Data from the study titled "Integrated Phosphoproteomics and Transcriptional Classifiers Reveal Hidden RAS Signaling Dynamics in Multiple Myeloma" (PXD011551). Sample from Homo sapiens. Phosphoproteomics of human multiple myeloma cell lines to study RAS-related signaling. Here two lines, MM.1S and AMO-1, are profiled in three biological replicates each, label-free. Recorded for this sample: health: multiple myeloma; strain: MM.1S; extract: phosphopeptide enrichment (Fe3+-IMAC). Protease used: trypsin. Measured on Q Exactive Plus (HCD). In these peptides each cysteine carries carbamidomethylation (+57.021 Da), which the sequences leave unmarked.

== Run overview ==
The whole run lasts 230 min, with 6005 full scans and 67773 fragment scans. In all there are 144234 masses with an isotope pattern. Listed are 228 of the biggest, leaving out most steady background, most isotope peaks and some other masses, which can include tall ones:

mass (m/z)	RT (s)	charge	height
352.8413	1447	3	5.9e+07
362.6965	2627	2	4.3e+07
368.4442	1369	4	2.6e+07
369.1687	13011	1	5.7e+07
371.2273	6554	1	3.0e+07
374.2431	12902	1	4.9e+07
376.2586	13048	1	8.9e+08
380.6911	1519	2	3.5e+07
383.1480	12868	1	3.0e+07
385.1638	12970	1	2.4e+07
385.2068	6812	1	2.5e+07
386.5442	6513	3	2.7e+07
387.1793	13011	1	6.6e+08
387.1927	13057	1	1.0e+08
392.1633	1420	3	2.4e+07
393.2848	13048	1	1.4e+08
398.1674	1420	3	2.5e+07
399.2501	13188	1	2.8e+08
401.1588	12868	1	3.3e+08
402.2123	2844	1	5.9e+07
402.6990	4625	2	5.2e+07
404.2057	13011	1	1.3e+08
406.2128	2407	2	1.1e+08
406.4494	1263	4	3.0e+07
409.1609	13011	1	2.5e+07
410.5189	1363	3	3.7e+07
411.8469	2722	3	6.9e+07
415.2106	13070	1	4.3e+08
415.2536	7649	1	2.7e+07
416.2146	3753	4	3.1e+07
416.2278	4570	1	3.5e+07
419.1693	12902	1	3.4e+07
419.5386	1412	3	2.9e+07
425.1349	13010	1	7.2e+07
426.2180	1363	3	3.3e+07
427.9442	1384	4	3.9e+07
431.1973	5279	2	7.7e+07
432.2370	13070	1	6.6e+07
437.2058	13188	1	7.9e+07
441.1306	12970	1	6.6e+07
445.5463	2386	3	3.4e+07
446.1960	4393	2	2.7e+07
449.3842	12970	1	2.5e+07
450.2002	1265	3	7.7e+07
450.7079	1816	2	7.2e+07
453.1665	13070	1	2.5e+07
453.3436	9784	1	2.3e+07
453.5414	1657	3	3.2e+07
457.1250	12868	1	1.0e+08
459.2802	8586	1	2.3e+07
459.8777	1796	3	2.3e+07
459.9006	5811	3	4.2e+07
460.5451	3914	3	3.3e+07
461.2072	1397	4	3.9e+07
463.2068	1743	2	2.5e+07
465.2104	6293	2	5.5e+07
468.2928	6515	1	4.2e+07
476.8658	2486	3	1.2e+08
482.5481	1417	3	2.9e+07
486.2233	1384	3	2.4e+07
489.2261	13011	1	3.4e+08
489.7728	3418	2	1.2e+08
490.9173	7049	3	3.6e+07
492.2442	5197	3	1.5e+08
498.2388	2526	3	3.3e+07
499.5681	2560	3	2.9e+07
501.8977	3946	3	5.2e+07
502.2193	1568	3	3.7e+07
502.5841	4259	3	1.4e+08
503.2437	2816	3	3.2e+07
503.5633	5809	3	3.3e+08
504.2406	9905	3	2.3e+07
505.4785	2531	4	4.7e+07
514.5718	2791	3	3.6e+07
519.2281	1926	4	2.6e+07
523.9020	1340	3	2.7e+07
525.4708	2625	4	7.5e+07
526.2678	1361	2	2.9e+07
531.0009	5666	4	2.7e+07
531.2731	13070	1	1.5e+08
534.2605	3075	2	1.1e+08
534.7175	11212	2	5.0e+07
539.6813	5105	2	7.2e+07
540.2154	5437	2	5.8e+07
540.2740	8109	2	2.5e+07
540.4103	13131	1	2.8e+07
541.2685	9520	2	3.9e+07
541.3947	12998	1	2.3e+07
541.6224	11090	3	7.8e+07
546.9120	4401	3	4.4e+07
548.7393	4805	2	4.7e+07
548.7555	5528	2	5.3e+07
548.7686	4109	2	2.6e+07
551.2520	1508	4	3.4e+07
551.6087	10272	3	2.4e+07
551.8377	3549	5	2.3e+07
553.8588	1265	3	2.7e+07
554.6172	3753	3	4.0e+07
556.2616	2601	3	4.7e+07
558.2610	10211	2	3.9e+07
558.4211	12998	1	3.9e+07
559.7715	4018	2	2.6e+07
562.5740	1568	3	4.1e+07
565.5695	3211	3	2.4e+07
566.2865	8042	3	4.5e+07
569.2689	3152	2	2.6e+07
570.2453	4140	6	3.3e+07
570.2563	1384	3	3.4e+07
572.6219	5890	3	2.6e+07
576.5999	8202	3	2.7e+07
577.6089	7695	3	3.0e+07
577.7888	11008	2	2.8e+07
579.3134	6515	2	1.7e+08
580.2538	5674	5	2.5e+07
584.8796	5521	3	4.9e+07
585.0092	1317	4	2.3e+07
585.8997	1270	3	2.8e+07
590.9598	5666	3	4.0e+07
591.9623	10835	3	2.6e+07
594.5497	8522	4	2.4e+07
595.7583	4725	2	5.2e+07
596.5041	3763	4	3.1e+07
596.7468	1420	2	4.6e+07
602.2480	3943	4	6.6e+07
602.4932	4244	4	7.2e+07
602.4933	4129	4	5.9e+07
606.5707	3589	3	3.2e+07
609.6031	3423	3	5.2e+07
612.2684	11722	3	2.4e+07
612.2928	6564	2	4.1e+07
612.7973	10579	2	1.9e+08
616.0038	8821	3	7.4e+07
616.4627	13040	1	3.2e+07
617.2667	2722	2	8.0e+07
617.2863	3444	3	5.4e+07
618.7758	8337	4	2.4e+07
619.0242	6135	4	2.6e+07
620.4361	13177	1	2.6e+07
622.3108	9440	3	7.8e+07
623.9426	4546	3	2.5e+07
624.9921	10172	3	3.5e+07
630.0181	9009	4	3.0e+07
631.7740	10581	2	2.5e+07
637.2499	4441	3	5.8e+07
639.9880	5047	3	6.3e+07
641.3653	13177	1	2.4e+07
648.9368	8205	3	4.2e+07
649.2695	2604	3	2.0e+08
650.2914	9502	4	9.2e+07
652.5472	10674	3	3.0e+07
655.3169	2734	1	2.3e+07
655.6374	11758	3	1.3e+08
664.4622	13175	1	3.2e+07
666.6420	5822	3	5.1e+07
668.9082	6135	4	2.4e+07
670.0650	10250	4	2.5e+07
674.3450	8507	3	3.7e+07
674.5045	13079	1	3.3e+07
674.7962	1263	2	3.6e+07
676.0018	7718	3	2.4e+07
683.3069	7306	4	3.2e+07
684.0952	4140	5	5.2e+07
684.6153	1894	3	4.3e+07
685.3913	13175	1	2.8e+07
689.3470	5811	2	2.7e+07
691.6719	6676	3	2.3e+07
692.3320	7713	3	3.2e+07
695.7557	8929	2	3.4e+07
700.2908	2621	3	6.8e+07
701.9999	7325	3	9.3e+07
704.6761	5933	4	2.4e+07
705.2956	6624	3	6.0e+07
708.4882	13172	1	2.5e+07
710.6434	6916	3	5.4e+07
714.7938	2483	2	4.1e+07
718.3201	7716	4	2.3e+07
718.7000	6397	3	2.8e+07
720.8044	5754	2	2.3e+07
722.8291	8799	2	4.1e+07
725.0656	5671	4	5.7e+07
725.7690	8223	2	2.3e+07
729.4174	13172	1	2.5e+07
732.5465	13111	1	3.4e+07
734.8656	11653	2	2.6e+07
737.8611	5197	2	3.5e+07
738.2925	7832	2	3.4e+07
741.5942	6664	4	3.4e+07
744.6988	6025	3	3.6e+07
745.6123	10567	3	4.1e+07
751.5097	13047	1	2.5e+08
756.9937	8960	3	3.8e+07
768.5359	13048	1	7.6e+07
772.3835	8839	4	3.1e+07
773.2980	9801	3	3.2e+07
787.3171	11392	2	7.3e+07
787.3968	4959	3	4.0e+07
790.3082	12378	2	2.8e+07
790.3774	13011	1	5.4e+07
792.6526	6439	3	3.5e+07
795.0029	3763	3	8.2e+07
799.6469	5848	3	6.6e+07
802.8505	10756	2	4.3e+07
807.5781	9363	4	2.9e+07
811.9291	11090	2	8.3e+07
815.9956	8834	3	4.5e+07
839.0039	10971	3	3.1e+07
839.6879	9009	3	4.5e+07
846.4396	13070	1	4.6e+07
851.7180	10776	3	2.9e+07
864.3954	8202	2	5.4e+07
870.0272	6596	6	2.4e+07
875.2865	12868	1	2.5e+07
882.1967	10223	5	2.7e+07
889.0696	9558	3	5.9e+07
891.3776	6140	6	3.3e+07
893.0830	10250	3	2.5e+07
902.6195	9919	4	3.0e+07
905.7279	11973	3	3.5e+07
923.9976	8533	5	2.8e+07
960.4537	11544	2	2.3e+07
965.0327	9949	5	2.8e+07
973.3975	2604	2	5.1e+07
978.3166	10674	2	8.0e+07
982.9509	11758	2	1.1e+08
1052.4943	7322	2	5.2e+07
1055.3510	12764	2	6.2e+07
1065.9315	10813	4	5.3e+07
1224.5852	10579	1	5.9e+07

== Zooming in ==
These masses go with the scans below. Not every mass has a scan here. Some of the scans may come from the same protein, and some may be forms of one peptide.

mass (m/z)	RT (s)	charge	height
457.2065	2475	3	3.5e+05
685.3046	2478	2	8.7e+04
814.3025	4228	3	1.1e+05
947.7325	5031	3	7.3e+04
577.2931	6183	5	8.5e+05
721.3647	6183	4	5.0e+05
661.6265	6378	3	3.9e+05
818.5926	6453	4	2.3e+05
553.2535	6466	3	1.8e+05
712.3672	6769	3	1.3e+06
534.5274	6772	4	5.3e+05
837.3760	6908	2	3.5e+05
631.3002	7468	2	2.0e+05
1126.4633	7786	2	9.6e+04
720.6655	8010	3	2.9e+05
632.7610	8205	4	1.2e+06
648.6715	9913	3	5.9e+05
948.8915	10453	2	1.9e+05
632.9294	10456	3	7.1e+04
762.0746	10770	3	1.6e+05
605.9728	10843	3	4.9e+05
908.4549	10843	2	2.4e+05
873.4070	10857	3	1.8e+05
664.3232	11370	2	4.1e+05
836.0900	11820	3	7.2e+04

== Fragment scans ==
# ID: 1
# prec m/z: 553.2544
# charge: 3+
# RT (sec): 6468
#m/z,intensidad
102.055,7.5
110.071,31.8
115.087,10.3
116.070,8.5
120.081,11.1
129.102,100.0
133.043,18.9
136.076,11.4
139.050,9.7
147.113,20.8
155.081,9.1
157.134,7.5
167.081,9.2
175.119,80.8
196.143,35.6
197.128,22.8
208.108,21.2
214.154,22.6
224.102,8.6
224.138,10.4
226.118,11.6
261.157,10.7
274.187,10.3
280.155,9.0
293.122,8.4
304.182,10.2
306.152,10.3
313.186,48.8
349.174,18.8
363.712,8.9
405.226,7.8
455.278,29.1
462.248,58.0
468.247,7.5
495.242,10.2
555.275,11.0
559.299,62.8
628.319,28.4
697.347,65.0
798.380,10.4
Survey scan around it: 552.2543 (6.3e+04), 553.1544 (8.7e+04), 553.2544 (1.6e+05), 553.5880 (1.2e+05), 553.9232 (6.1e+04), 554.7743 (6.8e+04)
Possible identities:
1. QLKDSVTCS[Phospho]PGMVR: 0.85
2. QLKDSVT[Phospho]CSPGMVR: 0.05
Protein: DnaJ homolog subfamily C member 1 (DNAJC1, Q96KC8)
Identified fragments under the best match:
175.12	y1
559.30	y5
462.25	y4
628.32	y6-H3PO4
214.15	a2
133.04	immonium C(cam)
555.28	b5-NH3
224.14	b2-H2O
274.19	y2
280.16	y5++
405.23	y3
468.25	b4-NH3

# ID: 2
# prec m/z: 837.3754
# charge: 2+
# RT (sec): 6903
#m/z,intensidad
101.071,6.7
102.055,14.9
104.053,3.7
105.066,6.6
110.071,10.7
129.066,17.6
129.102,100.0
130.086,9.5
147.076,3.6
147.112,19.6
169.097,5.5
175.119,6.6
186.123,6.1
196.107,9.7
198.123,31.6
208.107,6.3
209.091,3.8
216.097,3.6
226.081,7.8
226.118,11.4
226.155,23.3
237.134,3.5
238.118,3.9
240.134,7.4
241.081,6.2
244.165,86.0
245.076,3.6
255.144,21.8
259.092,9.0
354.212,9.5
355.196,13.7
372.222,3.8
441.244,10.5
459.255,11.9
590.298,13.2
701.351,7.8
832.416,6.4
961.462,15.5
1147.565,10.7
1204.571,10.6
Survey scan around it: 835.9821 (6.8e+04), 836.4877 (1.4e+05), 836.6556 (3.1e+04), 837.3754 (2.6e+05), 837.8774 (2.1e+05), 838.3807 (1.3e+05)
Possible identities:
1. SSS[Phospho]KGSVEEIMSQPK: 0.85
2. S[Phospho]SSKGSVEEIMSQPK: 0.05
3. SS[Phospho]SKGSVEEIMSQPK: 0.05
Protein: Testis-expressed protein 2 (TEX2, Q8IWB9)
Identified fragments under the best match:
129.10	y1-H2O
244.17	y2
198.12	QP-CO internal
226.16	y2-H2O
147.11	y1
961.46	y8
102.06	immonium E
355.20	y3-NH3
590.30	y5
459.26	y4
226.12	QP internal
1147.57	y10
1204.57	y11
441.24	y4-H2O
130.09	y1-NH3
354.21	y3-H2O
259.09	EE internal
701.35	y13-H3PO4++
101.07	immonium Q
832.42	y7
241.08	EE-H2O internal
186.12	KG internal
372.22	y3
104.05	immonium M
147.08	a2
216.10	SQ internal

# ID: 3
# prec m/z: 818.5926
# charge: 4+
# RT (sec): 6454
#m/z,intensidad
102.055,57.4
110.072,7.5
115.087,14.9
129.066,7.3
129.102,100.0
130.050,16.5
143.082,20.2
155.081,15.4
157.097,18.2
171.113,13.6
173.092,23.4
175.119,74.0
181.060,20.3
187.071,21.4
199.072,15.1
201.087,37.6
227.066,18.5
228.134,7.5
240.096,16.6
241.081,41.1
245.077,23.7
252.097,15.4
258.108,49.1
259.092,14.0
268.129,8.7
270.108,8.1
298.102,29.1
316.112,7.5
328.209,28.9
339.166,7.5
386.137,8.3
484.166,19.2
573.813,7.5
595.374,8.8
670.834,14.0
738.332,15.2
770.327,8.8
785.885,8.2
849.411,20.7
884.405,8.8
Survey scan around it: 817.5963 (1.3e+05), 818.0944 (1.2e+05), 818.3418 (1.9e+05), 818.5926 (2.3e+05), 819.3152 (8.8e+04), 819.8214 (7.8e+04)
Possible identities:
1. EDAEGVAAEEEQEGDS[Phospho]GEQETGATDARPRR selected as M+2: 0.40
2. EDAEGVAAEEEQEGDSGEQET[Phospho]GATDARPRR selected as M+2: 0.10
3. EDAEGVAAEEEQEGDSGEQETGAT[Phospho]DARPRR selected as M+2: 0.05
Protein: DnaJ homolog subfamily C member 1 (DNAJC1, Q96KC8), if the peptide is right
Identified fragments under the best match:
175.12	y1
102.06	a1
258.11	AEG internal
298.10	b3-H2O
328.21	y5++
245.08	b2
484.17	b5-H2O
227.07	b2-H2O
240.10	AEG-H2O internal
670.83	y12-NH3++
228.13	GVA internal
316.11	b3

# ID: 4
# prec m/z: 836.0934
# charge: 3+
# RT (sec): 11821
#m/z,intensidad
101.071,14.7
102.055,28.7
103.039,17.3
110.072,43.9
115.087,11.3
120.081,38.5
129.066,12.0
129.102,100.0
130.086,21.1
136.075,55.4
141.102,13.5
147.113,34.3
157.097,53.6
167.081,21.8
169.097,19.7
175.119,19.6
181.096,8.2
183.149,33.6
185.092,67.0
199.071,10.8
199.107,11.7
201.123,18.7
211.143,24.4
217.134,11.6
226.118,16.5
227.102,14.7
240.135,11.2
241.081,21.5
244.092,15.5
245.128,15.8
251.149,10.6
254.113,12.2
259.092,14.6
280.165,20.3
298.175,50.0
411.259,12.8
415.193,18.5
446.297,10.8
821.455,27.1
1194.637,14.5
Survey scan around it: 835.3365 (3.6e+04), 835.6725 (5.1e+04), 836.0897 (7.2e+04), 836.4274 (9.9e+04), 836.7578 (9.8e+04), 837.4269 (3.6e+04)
Possible identities:
1. SPILSS[Phospho]SASTSTLSSAKPFMSLVK: 0.15
2. SPILSSSASTS[Phospho]TLSSAKPFMSLVK: 0.15
3. SPILSSS[Phospho]ASTSTLSSAKPFMSLVK: 0.15
4. SPILSSSAS[Phospho]TSTLSSAKPFMSLVK: 0.10
Protein: Testis-expressed protein 2 (TEX2, Q8IWB9), if the peptide is right
Identified fragments under the best match:
129.10	y1-H2O
185.09	b2
157.10	a2
298.18	b3
120.08	immonium F
147.11	y1
821.46	y7
167.08	b2-H2O
130.09	y1-NH3
280.17	b3-H2O
411.26	b4
446.30	y4

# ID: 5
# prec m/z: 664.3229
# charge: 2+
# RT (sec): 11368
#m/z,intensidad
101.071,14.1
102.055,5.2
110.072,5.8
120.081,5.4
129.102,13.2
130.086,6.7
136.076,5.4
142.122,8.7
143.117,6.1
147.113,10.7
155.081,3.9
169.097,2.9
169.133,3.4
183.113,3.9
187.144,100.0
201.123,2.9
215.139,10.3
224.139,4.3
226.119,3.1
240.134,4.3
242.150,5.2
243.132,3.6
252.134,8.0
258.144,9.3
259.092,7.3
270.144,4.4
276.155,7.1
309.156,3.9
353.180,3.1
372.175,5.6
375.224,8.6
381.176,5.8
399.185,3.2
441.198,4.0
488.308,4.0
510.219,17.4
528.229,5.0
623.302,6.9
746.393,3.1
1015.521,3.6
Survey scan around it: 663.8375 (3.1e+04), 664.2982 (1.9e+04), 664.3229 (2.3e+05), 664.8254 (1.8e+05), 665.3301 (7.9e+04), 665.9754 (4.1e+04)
Possible identities:
1. TIS[Phospho]SLEEIVEK: 0.50
2. TISS[Phospho]LEEIVEK: 0.45
Protein: Transmembrane protein 192 (TMEM192, Q8IY95)
Identified fragments under the best match:
187.14	a2
129.10	y1-H2O
147.11	y1
215.14	b2
258.14	y2-H2O
375.22	y3
259.09	EE internal
276.16	y2
130.09	y1-NH3
372.18	LEE internal
102.06	immonium E
488.31	y4
183.11	SL-H2O internal
1015.52	y9-H3PO4
243.13	LE internal
746.39	y6
201.12	SL internal

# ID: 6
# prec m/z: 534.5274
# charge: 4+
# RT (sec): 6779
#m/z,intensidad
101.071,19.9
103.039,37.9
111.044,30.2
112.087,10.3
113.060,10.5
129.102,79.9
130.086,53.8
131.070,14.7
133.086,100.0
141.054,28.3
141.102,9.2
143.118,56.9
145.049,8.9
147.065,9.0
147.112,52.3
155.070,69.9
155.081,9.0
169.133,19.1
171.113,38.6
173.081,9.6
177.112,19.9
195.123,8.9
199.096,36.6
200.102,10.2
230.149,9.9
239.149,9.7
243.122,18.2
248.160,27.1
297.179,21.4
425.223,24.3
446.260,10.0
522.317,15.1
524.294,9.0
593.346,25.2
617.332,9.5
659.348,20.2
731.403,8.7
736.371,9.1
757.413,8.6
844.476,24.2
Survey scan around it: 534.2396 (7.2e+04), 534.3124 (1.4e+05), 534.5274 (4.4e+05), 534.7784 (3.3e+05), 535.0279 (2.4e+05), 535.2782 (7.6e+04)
Possible identities:
1. VAQRS[Phospho]PVDSGTILREPTTK: 0.90
Protein: Centromere protein F (CENPF, P49454)
Identified fragments:
129.10	y1-H2O
143.12	a2
130.09	y1-NH3
147.11	y1
171.11	b2
248.16	y2
659.35	y12++
101.07	immonium Q
112.09	immonium R-NH3
446.26	y4
230.15	y2-H2O
524.29	b5-H3PO4
731.40	y6
757.41	y14++

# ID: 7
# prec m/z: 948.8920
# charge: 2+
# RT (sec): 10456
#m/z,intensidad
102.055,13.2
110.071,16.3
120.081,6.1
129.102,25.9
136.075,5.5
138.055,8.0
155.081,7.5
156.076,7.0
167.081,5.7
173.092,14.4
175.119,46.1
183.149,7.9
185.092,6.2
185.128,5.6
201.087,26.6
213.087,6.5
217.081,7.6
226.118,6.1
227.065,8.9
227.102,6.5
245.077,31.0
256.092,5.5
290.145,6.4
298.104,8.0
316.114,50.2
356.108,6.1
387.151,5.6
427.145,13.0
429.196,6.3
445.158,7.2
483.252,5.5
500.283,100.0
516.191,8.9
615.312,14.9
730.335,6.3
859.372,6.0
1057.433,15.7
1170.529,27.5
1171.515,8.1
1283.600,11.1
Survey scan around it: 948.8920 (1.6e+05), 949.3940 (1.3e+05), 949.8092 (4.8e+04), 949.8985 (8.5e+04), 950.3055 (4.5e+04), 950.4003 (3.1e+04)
Possible identities:
1. AEDEALLS[Phospho]EEDDPIDR: 0.99
Protein: Neurogenic locus notch homolog protein 2 (NOTCH2, Q04721)
Identified fragments:
500.28	y4
316.11	b3
175.12	y1
245.08	ED internal
1170.53	y10-H3PO4
201.09	b2
1057.43	y9-H3PO4
615.31	y5
173.09	a2
102.06	immonium E
427.15	b4-H2O
1283.60	y11-H3PO4
227.07	ED-H2O internal
516.19	b5
298.10	b3-H2O
217.08	ED-CO internal
445.16	b4
213.09	DP internal
290.15	y2
429.20	DEAL internal
730.34	y6
185.09	DP-CO internal
859.37	y7
185.13	AL internal
483.25	y4-NH3

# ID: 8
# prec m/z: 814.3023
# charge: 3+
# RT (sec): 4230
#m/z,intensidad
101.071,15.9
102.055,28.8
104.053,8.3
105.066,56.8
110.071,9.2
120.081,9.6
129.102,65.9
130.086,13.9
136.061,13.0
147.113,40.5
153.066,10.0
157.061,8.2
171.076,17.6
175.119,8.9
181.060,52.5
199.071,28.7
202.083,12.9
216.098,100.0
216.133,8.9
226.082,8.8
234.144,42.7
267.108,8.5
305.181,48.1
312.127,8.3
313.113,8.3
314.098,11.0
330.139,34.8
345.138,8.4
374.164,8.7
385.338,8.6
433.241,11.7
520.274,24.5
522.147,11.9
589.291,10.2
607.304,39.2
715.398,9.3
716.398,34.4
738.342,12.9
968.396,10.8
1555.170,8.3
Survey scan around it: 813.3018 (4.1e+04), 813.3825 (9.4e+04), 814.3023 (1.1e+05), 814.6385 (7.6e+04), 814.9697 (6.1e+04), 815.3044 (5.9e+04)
Possible identities:
1. SQNSQESTADES[Phospho]EDDMSSQASK: 0.45
2. SQNSQES[Phospho]TADESEDDMSSQASK: 0.25
3. SQNSQEST[Phospho]ADESEDDMSSQASK: 0.10
4. SQNS[Phospho]QESTADESEDDMSSQASK: 0.05
Protein: Fanconi anemia group D2 protein (FANCD2, Q9BXW9)
Identified fragments under the best match:
216.10	b2
129.10	y1-H2O
305.18	y3
234.14	y2
147.11	y1
607.30	y6
330.14	b3
102.06	immonium E
199.07	b2-NH3
520.27	y5
101.07	immonium Q
130.09	y1-NH3
202.08	NS internal
738.34	y7
433.24	y4
968.40	y9
589.29	y6-H2O
216.13	y2-H2O
374.16	SSQA internal
345.14	SQE internal
104.05	immonium M
312.13	b3-H2O
313.11	b3-NH3

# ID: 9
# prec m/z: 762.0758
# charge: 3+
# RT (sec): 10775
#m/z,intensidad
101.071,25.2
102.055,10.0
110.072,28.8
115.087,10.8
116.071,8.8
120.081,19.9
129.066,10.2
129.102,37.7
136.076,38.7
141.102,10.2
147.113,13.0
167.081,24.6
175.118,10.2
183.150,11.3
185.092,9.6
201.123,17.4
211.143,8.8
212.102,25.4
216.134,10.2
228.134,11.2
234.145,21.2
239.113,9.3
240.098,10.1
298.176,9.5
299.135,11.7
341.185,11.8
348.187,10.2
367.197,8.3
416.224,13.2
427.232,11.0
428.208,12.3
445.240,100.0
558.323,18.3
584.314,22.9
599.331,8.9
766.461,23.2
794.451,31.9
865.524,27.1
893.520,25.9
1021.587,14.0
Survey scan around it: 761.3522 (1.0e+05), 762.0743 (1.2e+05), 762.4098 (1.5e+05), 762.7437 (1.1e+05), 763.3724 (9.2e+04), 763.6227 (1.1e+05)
Possible identities:
1. TASRPAPLVQQLS[Phospho]PSLLPNSK: 0.90
2. TASRPAPLVQQLSPS[Phospho]LLPNSK: 0.10
Protein: ATPase MORC2 (MORC2, Q9Y6X9)
Identified fragments under the best match:
445.24	y4
129.10	y1-H2O
794.45	b8
865.52	a9
893.52	b9
212.10	PN internal
101.07	immonium Q
167.08	PS-H2O internal
766.46	a8
584.31	b6
234.15	y2
558.32	y5
201.12	SL internal
1021.59	b10
416.22	b4
147.11	y1
341.19	b7++
299.14	PNS internal
183.15	PL-CO internal
228.13	VQ internal
427.23	y4-H2O
348.19	y3
216.13	y2-H2O
185.09	PS internal
298.18	PSL internal
211.14	PL internal

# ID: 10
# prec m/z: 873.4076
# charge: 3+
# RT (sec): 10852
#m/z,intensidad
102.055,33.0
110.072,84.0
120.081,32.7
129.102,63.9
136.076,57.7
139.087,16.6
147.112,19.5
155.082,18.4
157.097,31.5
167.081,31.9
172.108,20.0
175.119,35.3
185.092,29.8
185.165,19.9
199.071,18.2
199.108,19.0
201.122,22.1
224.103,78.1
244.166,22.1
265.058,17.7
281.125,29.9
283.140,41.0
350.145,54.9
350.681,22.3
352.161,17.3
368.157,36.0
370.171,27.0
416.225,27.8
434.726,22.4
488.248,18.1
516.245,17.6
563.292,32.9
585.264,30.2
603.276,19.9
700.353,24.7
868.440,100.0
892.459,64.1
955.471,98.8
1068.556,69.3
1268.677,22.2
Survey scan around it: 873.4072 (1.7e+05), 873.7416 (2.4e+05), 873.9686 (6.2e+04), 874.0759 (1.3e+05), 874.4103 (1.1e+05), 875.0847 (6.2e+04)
Possible identities:
1. S[Phospho]PGGSPGQSPPTGYSILSPAHFSGPR: 0.45
2. SPGGSPGQS[Phospho]PPTGYSILSPAHFSGPR: 0.35
3. SPGGS[Phospho]PGQSPPTGYSILSPAHFSGPR: 0.20
Protein: Headcase protein homolog (HECA, Q9UBI9)
Identified fragments under the best match:
868.44	y8
955.47	y9
110.07	immonium H
224.10	b3-H3PO4
1068.56	y10
892.46	y17++
136.08	immonium Y
283.14	PGQ internal
368.16	b5-H3PO4
175.12	y1
563.29	y5
120.08	immonium F
167.08	b2-H3PO4
157.10	SP-CO internal
281.13	b4-H3PO4
185.09	SP internal
416.23	y4
370.17	SPGQ internal
700.35	y6
434.73	y8++
350.68	y6++
1268.68	y12
201.12	SI internal
603.28	PPTGYS internal
199.11	PT internal
155.08	PG internal
265.06	b2
516.25	PPTGY internal

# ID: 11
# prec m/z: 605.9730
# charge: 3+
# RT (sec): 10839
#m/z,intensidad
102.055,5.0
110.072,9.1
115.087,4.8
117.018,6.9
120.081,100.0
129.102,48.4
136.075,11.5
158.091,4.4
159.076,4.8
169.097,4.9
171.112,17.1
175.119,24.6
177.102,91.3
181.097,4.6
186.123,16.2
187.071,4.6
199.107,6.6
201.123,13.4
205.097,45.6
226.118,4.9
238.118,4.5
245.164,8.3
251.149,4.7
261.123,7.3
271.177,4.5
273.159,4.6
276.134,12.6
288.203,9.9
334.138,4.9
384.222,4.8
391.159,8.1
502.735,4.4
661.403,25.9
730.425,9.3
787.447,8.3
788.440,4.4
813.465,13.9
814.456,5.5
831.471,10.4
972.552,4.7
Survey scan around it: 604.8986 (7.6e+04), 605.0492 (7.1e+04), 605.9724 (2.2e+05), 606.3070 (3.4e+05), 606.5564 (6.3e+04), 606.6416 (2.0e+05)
Possible identities:
1. GFADIPTGKTS[Phospho]PYILR: 0.95
Protein: Centromere protein F (CENPF, P49454)
Identified fragments:
120.08	immonium F
177.10	a2
205.10	b2
661.40	y5
175.12	y1
171.11	PT-CO internal
186.12	GK internal
276.13	b3
136.08	immonium Y
831.47	y7-H3PO4
288.20	y2
730.43	y6-H3PO4
391.16	b4
261.12	PY internal
199.11	PT internal
334.14	FAD internal
159.08	TG internal
384.22	PTGK internal
181.10	PT-H2O internal
187.07	AD internal
271.18	y2-NH3
158.09	y1-NH3

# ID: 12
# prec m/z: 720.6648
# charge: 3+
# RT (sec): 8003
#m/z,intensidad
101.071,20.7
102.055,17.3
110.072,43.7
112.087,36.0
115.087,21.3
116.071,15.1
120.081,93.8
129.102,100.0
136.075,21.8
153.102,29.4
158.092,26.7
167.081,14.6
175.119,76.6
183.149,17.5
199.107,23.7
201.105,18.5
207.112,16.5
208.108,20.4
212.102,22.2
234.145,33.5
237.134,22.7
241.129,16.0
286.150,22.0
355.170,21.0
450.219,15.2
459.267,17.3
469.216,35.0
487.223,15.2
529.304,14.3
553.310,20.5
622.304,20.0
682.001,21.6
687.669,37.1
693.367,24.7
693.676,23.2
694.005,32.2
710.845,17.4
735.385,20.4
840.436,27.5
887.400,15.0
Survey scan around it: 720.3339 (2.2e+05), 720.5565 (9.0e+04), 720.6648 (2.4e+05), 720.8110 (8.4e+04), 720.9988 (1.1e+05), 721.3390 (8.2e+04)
Possible identities:
1. RES[Phospho]NPRQNQEFSFGNLR selected as M+1: 0.98
Protein: CWF19-like protein 2 (CWF19L2, Q2TBE0)
Identified fragments:
120.08	immonium F
175.12	y1
687.67	p-H3PO4+++
112.09	immonium R-NH3
469.22	b4-H3PO4
840.44	y7
158.09	y1-NH3
693.37	y6
286.15	b2
355.17	b3-H3PO4
101.07	immonium Q
102.06	immonium E
459.27	y4
887.40	b15-H3PO4++

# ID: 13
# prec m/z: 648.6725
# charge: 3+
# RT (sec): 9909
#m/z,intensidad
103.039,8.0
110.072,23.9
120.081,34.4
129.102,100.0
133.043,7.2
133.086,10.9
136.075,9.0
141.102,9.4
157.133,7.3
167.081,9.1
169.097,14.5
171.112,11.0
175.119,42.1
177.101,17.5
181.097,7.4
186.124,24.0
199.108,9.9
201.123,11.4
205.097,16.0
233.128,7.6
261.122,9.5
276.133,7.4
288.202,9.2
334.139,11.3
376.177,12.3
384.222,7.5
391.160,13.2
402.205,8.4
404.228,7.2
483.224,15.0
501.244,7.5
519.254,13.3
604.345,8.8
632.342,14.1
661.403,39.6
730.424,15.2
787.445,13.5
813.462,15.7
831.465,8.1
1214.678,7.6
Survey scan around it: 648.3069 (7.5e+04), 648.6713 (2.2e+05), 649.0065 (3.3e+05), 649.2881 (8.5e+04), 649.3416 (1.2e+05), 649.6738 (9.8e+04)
Relative to scan 11, the neutral mass is about 128.10 Da heavier. Recurring here: scan 11's y1, y2 and y5. Shifted by that mass: scan 11's b3 to 404.23 (b4 here), b4 to 519.25 (b5 here).
Possible identities:
1. KGFADIPTGKTS[Phospho]PYILR: 0.98
Protein: Centromere protein F (CENPF, P49454)
Identified fragments:
175.12	y1
661.40	y5
120.08	immonium F
186.12	b2
730.42	y6-H3PO4
169.10	b2-NH3
632.34	b6
519.25	b5
391.16	GFAD internal
334.14	FAD internal
288.20	y2
136.08	immonium Y
604.35	a6
831.47	y7-H3PO4
1214.68	y11-H3PO4
501.24	b5-H2O
384.22	PTGK internal
276.13	GFA internal
404.23	b4

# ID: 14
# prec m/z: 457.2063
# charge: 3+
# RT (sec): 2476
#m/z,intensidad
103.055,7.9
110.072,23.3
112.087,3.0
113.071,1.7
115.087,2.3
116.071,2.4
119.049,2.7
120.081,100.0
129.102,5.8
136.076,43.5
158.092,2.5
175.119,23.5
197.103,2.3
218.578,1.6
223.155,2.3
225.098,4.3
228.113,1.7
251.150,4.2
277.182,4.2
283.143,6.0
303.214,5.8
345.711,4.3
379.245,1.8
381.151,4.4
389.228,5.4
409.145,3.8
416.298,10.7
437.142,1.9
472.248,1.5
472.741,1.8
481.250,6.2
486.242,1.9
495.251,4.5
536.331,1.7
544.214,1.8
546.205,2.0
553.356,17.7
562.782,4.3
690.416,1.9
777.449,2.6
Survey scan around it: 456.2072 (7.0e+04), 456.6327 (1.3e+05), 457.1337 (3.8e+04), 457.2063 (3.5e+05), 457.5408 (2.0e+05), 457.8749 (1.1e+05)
Possible identities:
1. FYS[Phospho]DSHHLKR: 0.99
Protein: PHD finger protein 3 (PHF3, Q92576)
Identified fragments:
120.08	immonium F
136.08	immonium Y
175.12	y1
110.07	immonium H
553.36	y4
416.30	y3
481.25	y8-H3PO4++
283.14	a2
303.21	y2
389.23	y6++
225.10	SH internal
562.78	y9-H3PO4++
345.71	y5++
251.15	HL internal
277.18	y4++
112.09	immonium R-NH3
777.45	y6
158.09	y1-NH3
197.10	SH-CO internal
223.16	HL-CO internal
690.42	y5
379.25	HLK internal
536.33	y4-NH3

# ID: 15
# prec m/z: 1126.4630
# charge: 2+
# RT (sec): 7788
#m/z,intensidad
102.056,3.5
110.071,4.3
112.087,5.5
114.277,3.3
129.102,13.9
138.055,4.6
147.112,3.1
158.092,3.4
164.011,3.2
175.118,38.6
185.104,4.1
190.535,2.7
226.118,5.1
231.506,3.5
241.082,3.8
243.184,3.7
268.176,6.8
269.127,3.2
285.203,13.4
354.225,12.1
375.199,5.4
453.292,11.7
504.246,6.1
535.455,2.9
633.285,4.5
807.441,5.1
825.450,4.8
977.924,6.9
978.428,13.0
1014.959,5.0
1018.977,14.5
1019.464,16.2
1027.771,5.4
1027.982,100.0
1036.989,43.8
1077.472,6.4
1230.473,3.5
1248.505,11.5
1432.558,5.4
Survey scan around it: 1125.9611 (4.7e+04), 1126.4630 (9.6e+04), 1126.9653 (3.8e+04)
Possible identities:
1. KRS[Phospho]VAVS[Phospho]DEEEVEEEAER selected as M+1: 0.99
Protein: ATPase MORC2 (MORC2, Q9Y6X9)
Identified fragments:
175.12	y1
285.20	b2
354.23	b3-H3PO4
453.29	b4-H3PO4
1248.51	y10
268.18	b2-NH3
504.25	y4
112.09	immonium R-NH3
375.20	y3
1432.56	y12-H3PO4
633.29	y5
102.06	immonium E
158.09	y1-NH3

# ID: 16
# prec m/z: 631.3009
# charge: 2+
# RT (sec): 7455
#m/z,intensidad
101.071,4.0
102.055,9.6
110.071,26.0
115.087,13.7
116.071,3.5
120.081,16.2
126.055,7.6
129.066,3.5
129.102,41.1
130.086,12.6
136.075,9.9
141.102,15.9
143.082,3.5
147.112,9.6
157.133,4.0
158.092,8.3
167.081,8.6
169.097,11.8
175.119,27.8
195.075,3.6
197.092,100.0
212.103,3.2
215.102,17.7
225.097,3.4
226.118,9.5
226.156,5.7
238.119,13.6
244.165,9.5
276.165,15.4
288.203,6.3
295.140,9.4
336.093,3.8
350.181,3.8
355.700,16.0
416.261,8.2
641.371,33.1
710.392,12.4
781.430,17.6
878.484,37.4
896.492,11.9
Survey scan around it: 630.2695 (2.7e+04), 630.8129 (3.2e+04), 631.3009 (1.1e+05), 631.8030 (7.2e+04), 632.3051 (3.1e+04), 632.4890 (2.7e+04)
Possible identities:
1. [Acetyl]-TAAPAS[Phospho]PQQIR: 0.99
Protein: Mediator of RNA polymerase II transcription subunit 26 (MED26, O95402)
Identified fragments:
197.09	b2-H2O
878.48	y8-H3PO4
641.37	y5
175.12	y1
215.10	b2
781.43	y7-H3PO4
355.70	y6-H3PO4++
141.10	AP-CO internal
115.09	AA-CO internal
710.39	y6-H3PO4
169.10	AP internal
226.12	PQ internal
158.09	y1-NH3
416.26	y3
288.20	y2
101.07	immonium Q
336.09	PAS[Phospho] internal
116.07	a1
143.08	AA internal

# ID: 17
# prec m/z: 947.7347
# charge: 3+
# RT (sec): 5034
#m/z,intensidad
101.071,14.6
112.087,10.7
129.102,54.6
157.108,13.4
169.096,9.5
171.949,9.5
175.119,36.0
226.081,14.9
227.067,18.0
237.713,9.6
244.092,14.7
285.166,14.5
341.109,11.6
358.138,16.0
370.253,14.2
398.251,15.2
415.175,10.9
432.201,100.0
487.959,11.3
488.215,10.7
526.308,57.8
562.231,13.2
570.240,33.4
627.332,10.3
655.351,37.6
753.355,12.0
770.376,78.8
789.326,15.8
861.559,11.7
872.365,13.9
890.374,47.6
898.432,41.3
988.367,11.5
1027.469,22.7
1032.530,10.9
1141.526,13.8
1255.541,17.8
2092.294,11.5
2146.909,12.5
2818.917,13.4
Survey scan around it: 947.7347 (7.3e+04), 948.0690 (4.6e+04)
Possible identities:
1. RQLQEDQENNLQDNQTSNSS[Phospho]PCR: 0.75
2. RQLQEDQENNLQDNQTSNS[Phospho]SPCR: 0.15
3. RQLQEDQENNLQDNQTS[Phospho]NSSPCR: 0.10
Protein: PHD finger protein 3 (PHF3, Q92576)
Identified fragments under the best match:
432.20	y3
770.38	b6
526.31	b4
890.37	y8-H3PO4
898.43	b7
655.35	b5
175.12	y1
1027.47	b8
358.14	ENN internal
789.33	y7-H3PO4
398.25	b3
244.09	DQ internal
101.07	immonium Q
285.17	b2
370.25	a3
1141.53	b9
157.11	y1-H2O
753.36	b6-NH3
415.18	y3-NH3
112.09	immonium R-NH3

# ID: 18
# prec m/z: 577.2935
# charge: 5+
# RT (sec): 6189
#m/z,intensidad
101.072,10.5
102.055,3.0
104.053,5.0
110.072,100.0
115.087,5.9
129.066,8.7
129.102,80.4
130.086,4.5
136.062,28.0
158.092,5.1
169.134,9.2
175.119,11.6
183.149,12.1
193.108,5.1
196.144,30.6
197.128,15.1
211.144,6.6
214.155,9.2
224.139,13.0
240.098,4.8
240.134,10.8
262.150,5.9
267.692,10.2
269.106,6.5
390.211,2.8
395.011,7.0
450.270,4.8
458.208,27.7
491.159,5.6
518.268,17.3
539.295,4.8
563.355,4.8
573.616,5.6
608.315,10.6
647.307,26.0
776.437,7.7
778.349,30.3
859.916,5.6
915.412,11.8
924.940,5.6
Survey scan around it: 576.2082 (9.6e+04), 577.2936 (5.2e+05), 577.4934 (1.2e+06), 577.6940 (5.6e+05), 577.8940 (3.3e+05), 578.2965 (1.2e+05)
Possible identities:
1. QIKPLTQKEPVRADS[Phospho]PVHMEQQSR: 0.85
Protein: Mediator of RNA polymerase II transcription subunit 26 (MED26, O95402)
Identified fragments:
110.07	immonium H
778.35	y6
458.21	y7++
647.31	y5
518.27	y4
197.13	PV internal
224.14	b2-H2O
183.15	PL-CO internal
915.41	y7
175.12	y1
101.07	a1
214.16	a2
169.13	PV-CO internal
211.14	PL internal
269.11	HM internal
262.15	y2
859.92	y15-H3PO4++
158.09	y1-NH3
104.05	immonium M
563.36	b5-NH3
539.30	PVRAD internal
450.27	b4-NH3
102.06	immonium E
390.21	y3

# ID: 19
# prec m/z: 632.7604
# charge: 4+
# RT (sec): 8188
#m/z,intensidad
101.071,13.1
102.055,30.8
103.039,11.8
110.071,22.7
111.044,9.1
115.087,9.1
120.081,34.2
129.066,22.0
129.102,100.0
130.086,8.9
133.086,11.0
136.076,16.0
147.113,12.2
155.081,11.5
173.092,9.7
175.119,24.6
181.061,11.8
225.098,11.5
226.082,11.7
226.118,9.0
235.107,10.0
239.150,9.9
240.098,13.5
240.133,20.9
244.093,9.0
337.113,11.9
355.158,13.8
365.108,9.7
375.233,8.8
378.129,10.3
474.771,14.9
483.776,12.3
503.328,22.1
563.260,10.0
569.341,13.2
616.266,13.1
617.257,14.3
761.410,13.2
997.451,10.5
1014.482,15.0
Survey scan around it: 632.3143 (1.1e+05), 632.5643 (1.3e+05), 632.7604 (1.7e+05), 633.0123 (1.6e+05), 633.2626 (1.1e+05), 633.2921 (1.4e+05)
Possible identities:
1. QKDFDIAEQNES[Phospho]S[Phospho]DEESLRK: 0.60
Protein: DnaJ homolog subfamily C member 1 (DNAJC1, Q96KC8), if the peptide is right
Identified fragments:
129.10	y1-H2O
120.08	b2-H2O++
102.06	immonium E
503.33	y4
240.13	b2-NH3
617.26	b5-NH3
355.16	b3-NH3
761.41	y6
616.27	b5-H2O
101.07	a1
147.11	y1
378.13	DFD internal
239.15	b2-H2O
130.09	y1-NH3

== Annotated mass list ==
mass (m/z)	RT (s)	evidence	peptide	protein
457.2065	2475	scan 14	FYS[Phospho]DSHHLKR	PHF3
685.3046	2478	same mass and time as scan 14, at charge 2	FYS[Phospho]DSHHLKR	PHF3
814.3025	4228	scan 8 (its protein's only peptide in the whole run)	SQNSQESTADES[Phospho]EDDMSSQASK (site uncertain)	FANCD2 (rests on one peptide)
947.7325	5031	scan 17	RQLQEDQENNLQDNQTSNSS[Phospho]PCR (site uncertain)	PHF3
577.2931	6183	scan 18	QIKPLTQKEPVRADS[Phospho]PVHMEQQSR	MED26
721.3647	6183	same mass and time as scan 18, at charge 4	QIKPLTQKEPVRADS[Phospho]PVHMEQQSR	MED26
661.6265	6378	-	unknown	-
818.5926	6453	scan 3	EDAEGVAAEEEQEGDS[Phospho]GEQETGATDARPRR selected as M+2 (only a guess)	DNAJC1, if the peptide is right
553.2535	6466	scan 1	QLKDSVTCS[Phospho]PGMVR (site uncertain)	DNAJC1
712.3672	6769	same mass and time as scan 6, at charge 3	VAQRS[Phospho]PVDSGTILREPTTK	CENPF
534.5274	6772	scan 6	VAQRS[Phospho]PVDSGTILREPTTK	CENPF
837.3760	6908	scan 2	SSS[Phospho]KGSVEEIMSQPK (site uncertain)	TEX2
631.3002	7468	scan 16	[Acetyl]-TAAPAS[Phospho]PQQIR	MED26
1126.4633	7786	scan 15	KRS[Phospho]VAVS[Phospho]DEEEVEEEAER selected as M+1	MORC2
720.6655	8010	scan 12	RES[Phospho]NPRQNQEFSFGNLR selected as M+1	CWF19L2
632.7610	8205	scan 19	QKDFDIAEQNES[Phospho]S[Phospho]DEESLRK (uncertain)	DNAJC1, if the peptide is right
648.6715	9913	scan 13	KGFADIPTGKTS[Phospho]PYILR	CENPF
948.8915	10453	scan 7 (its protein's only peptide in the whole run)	AEDEALLS[Phospho]EEDDPIDR	NOTCH2 (rests on one peptide)
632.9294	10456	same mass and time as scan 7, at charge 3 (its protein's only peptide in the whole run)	AEDEALLS[Phospho]EEDDPIDR	NOTCH2 (rests on one peptide)
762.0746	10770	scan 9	TASRPAPLVQQLS[Phospho]PSLLPNSK (site uncertain)	MORC2
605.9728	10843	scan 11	GFADIPTGKTS[Phospho]PYILR	CENPF
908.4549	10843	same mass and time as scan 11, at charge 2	GFADIPTGKTS[Phospho]PYILR	CENPF
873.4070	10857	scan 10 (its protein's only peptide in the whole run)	S[Phospho]PGGSPGQSPPTGYSILSPAHFSGPR (site uncertain)	HECA (rests on one peptide)
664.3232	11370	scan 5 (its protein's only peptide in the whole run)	TIS[Phospho]SLEEIVEK (site uncertain)	TMEM192 (rests on one peptide)
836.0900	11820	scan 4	SPILSS[Phospho]SASTSTLSSAKPFMSLVK (only a guess)	TEX2, if the peptide is right

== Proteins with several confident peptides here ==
- Scans 6, 11 and 13: 3 peptides of Centromere protein F (CENPF, P49454). These scans cover residues 2987-3003 and 3050-3068 of its 3114 residues.
- Scans 9 and 15: 2 peptides of ATPase MORC2 (MORC2, Q9Y6X9). These scans cover residues 684-704 and 737-754 of its 1032 residues.
- Scans 14 and 17: 2 peptides of PHD finger protein 3 (PHF3, Q92576). These scans cover residues 1595-1617 and 1923-1932 of its 2039 residues.
- Scans 16 and 18: 2 peptides of Mediator of RNA polymerase II transcription subunit 26 (MED26, O95402). These scans cover residues 2-12 and 433-456 of its 600 residues.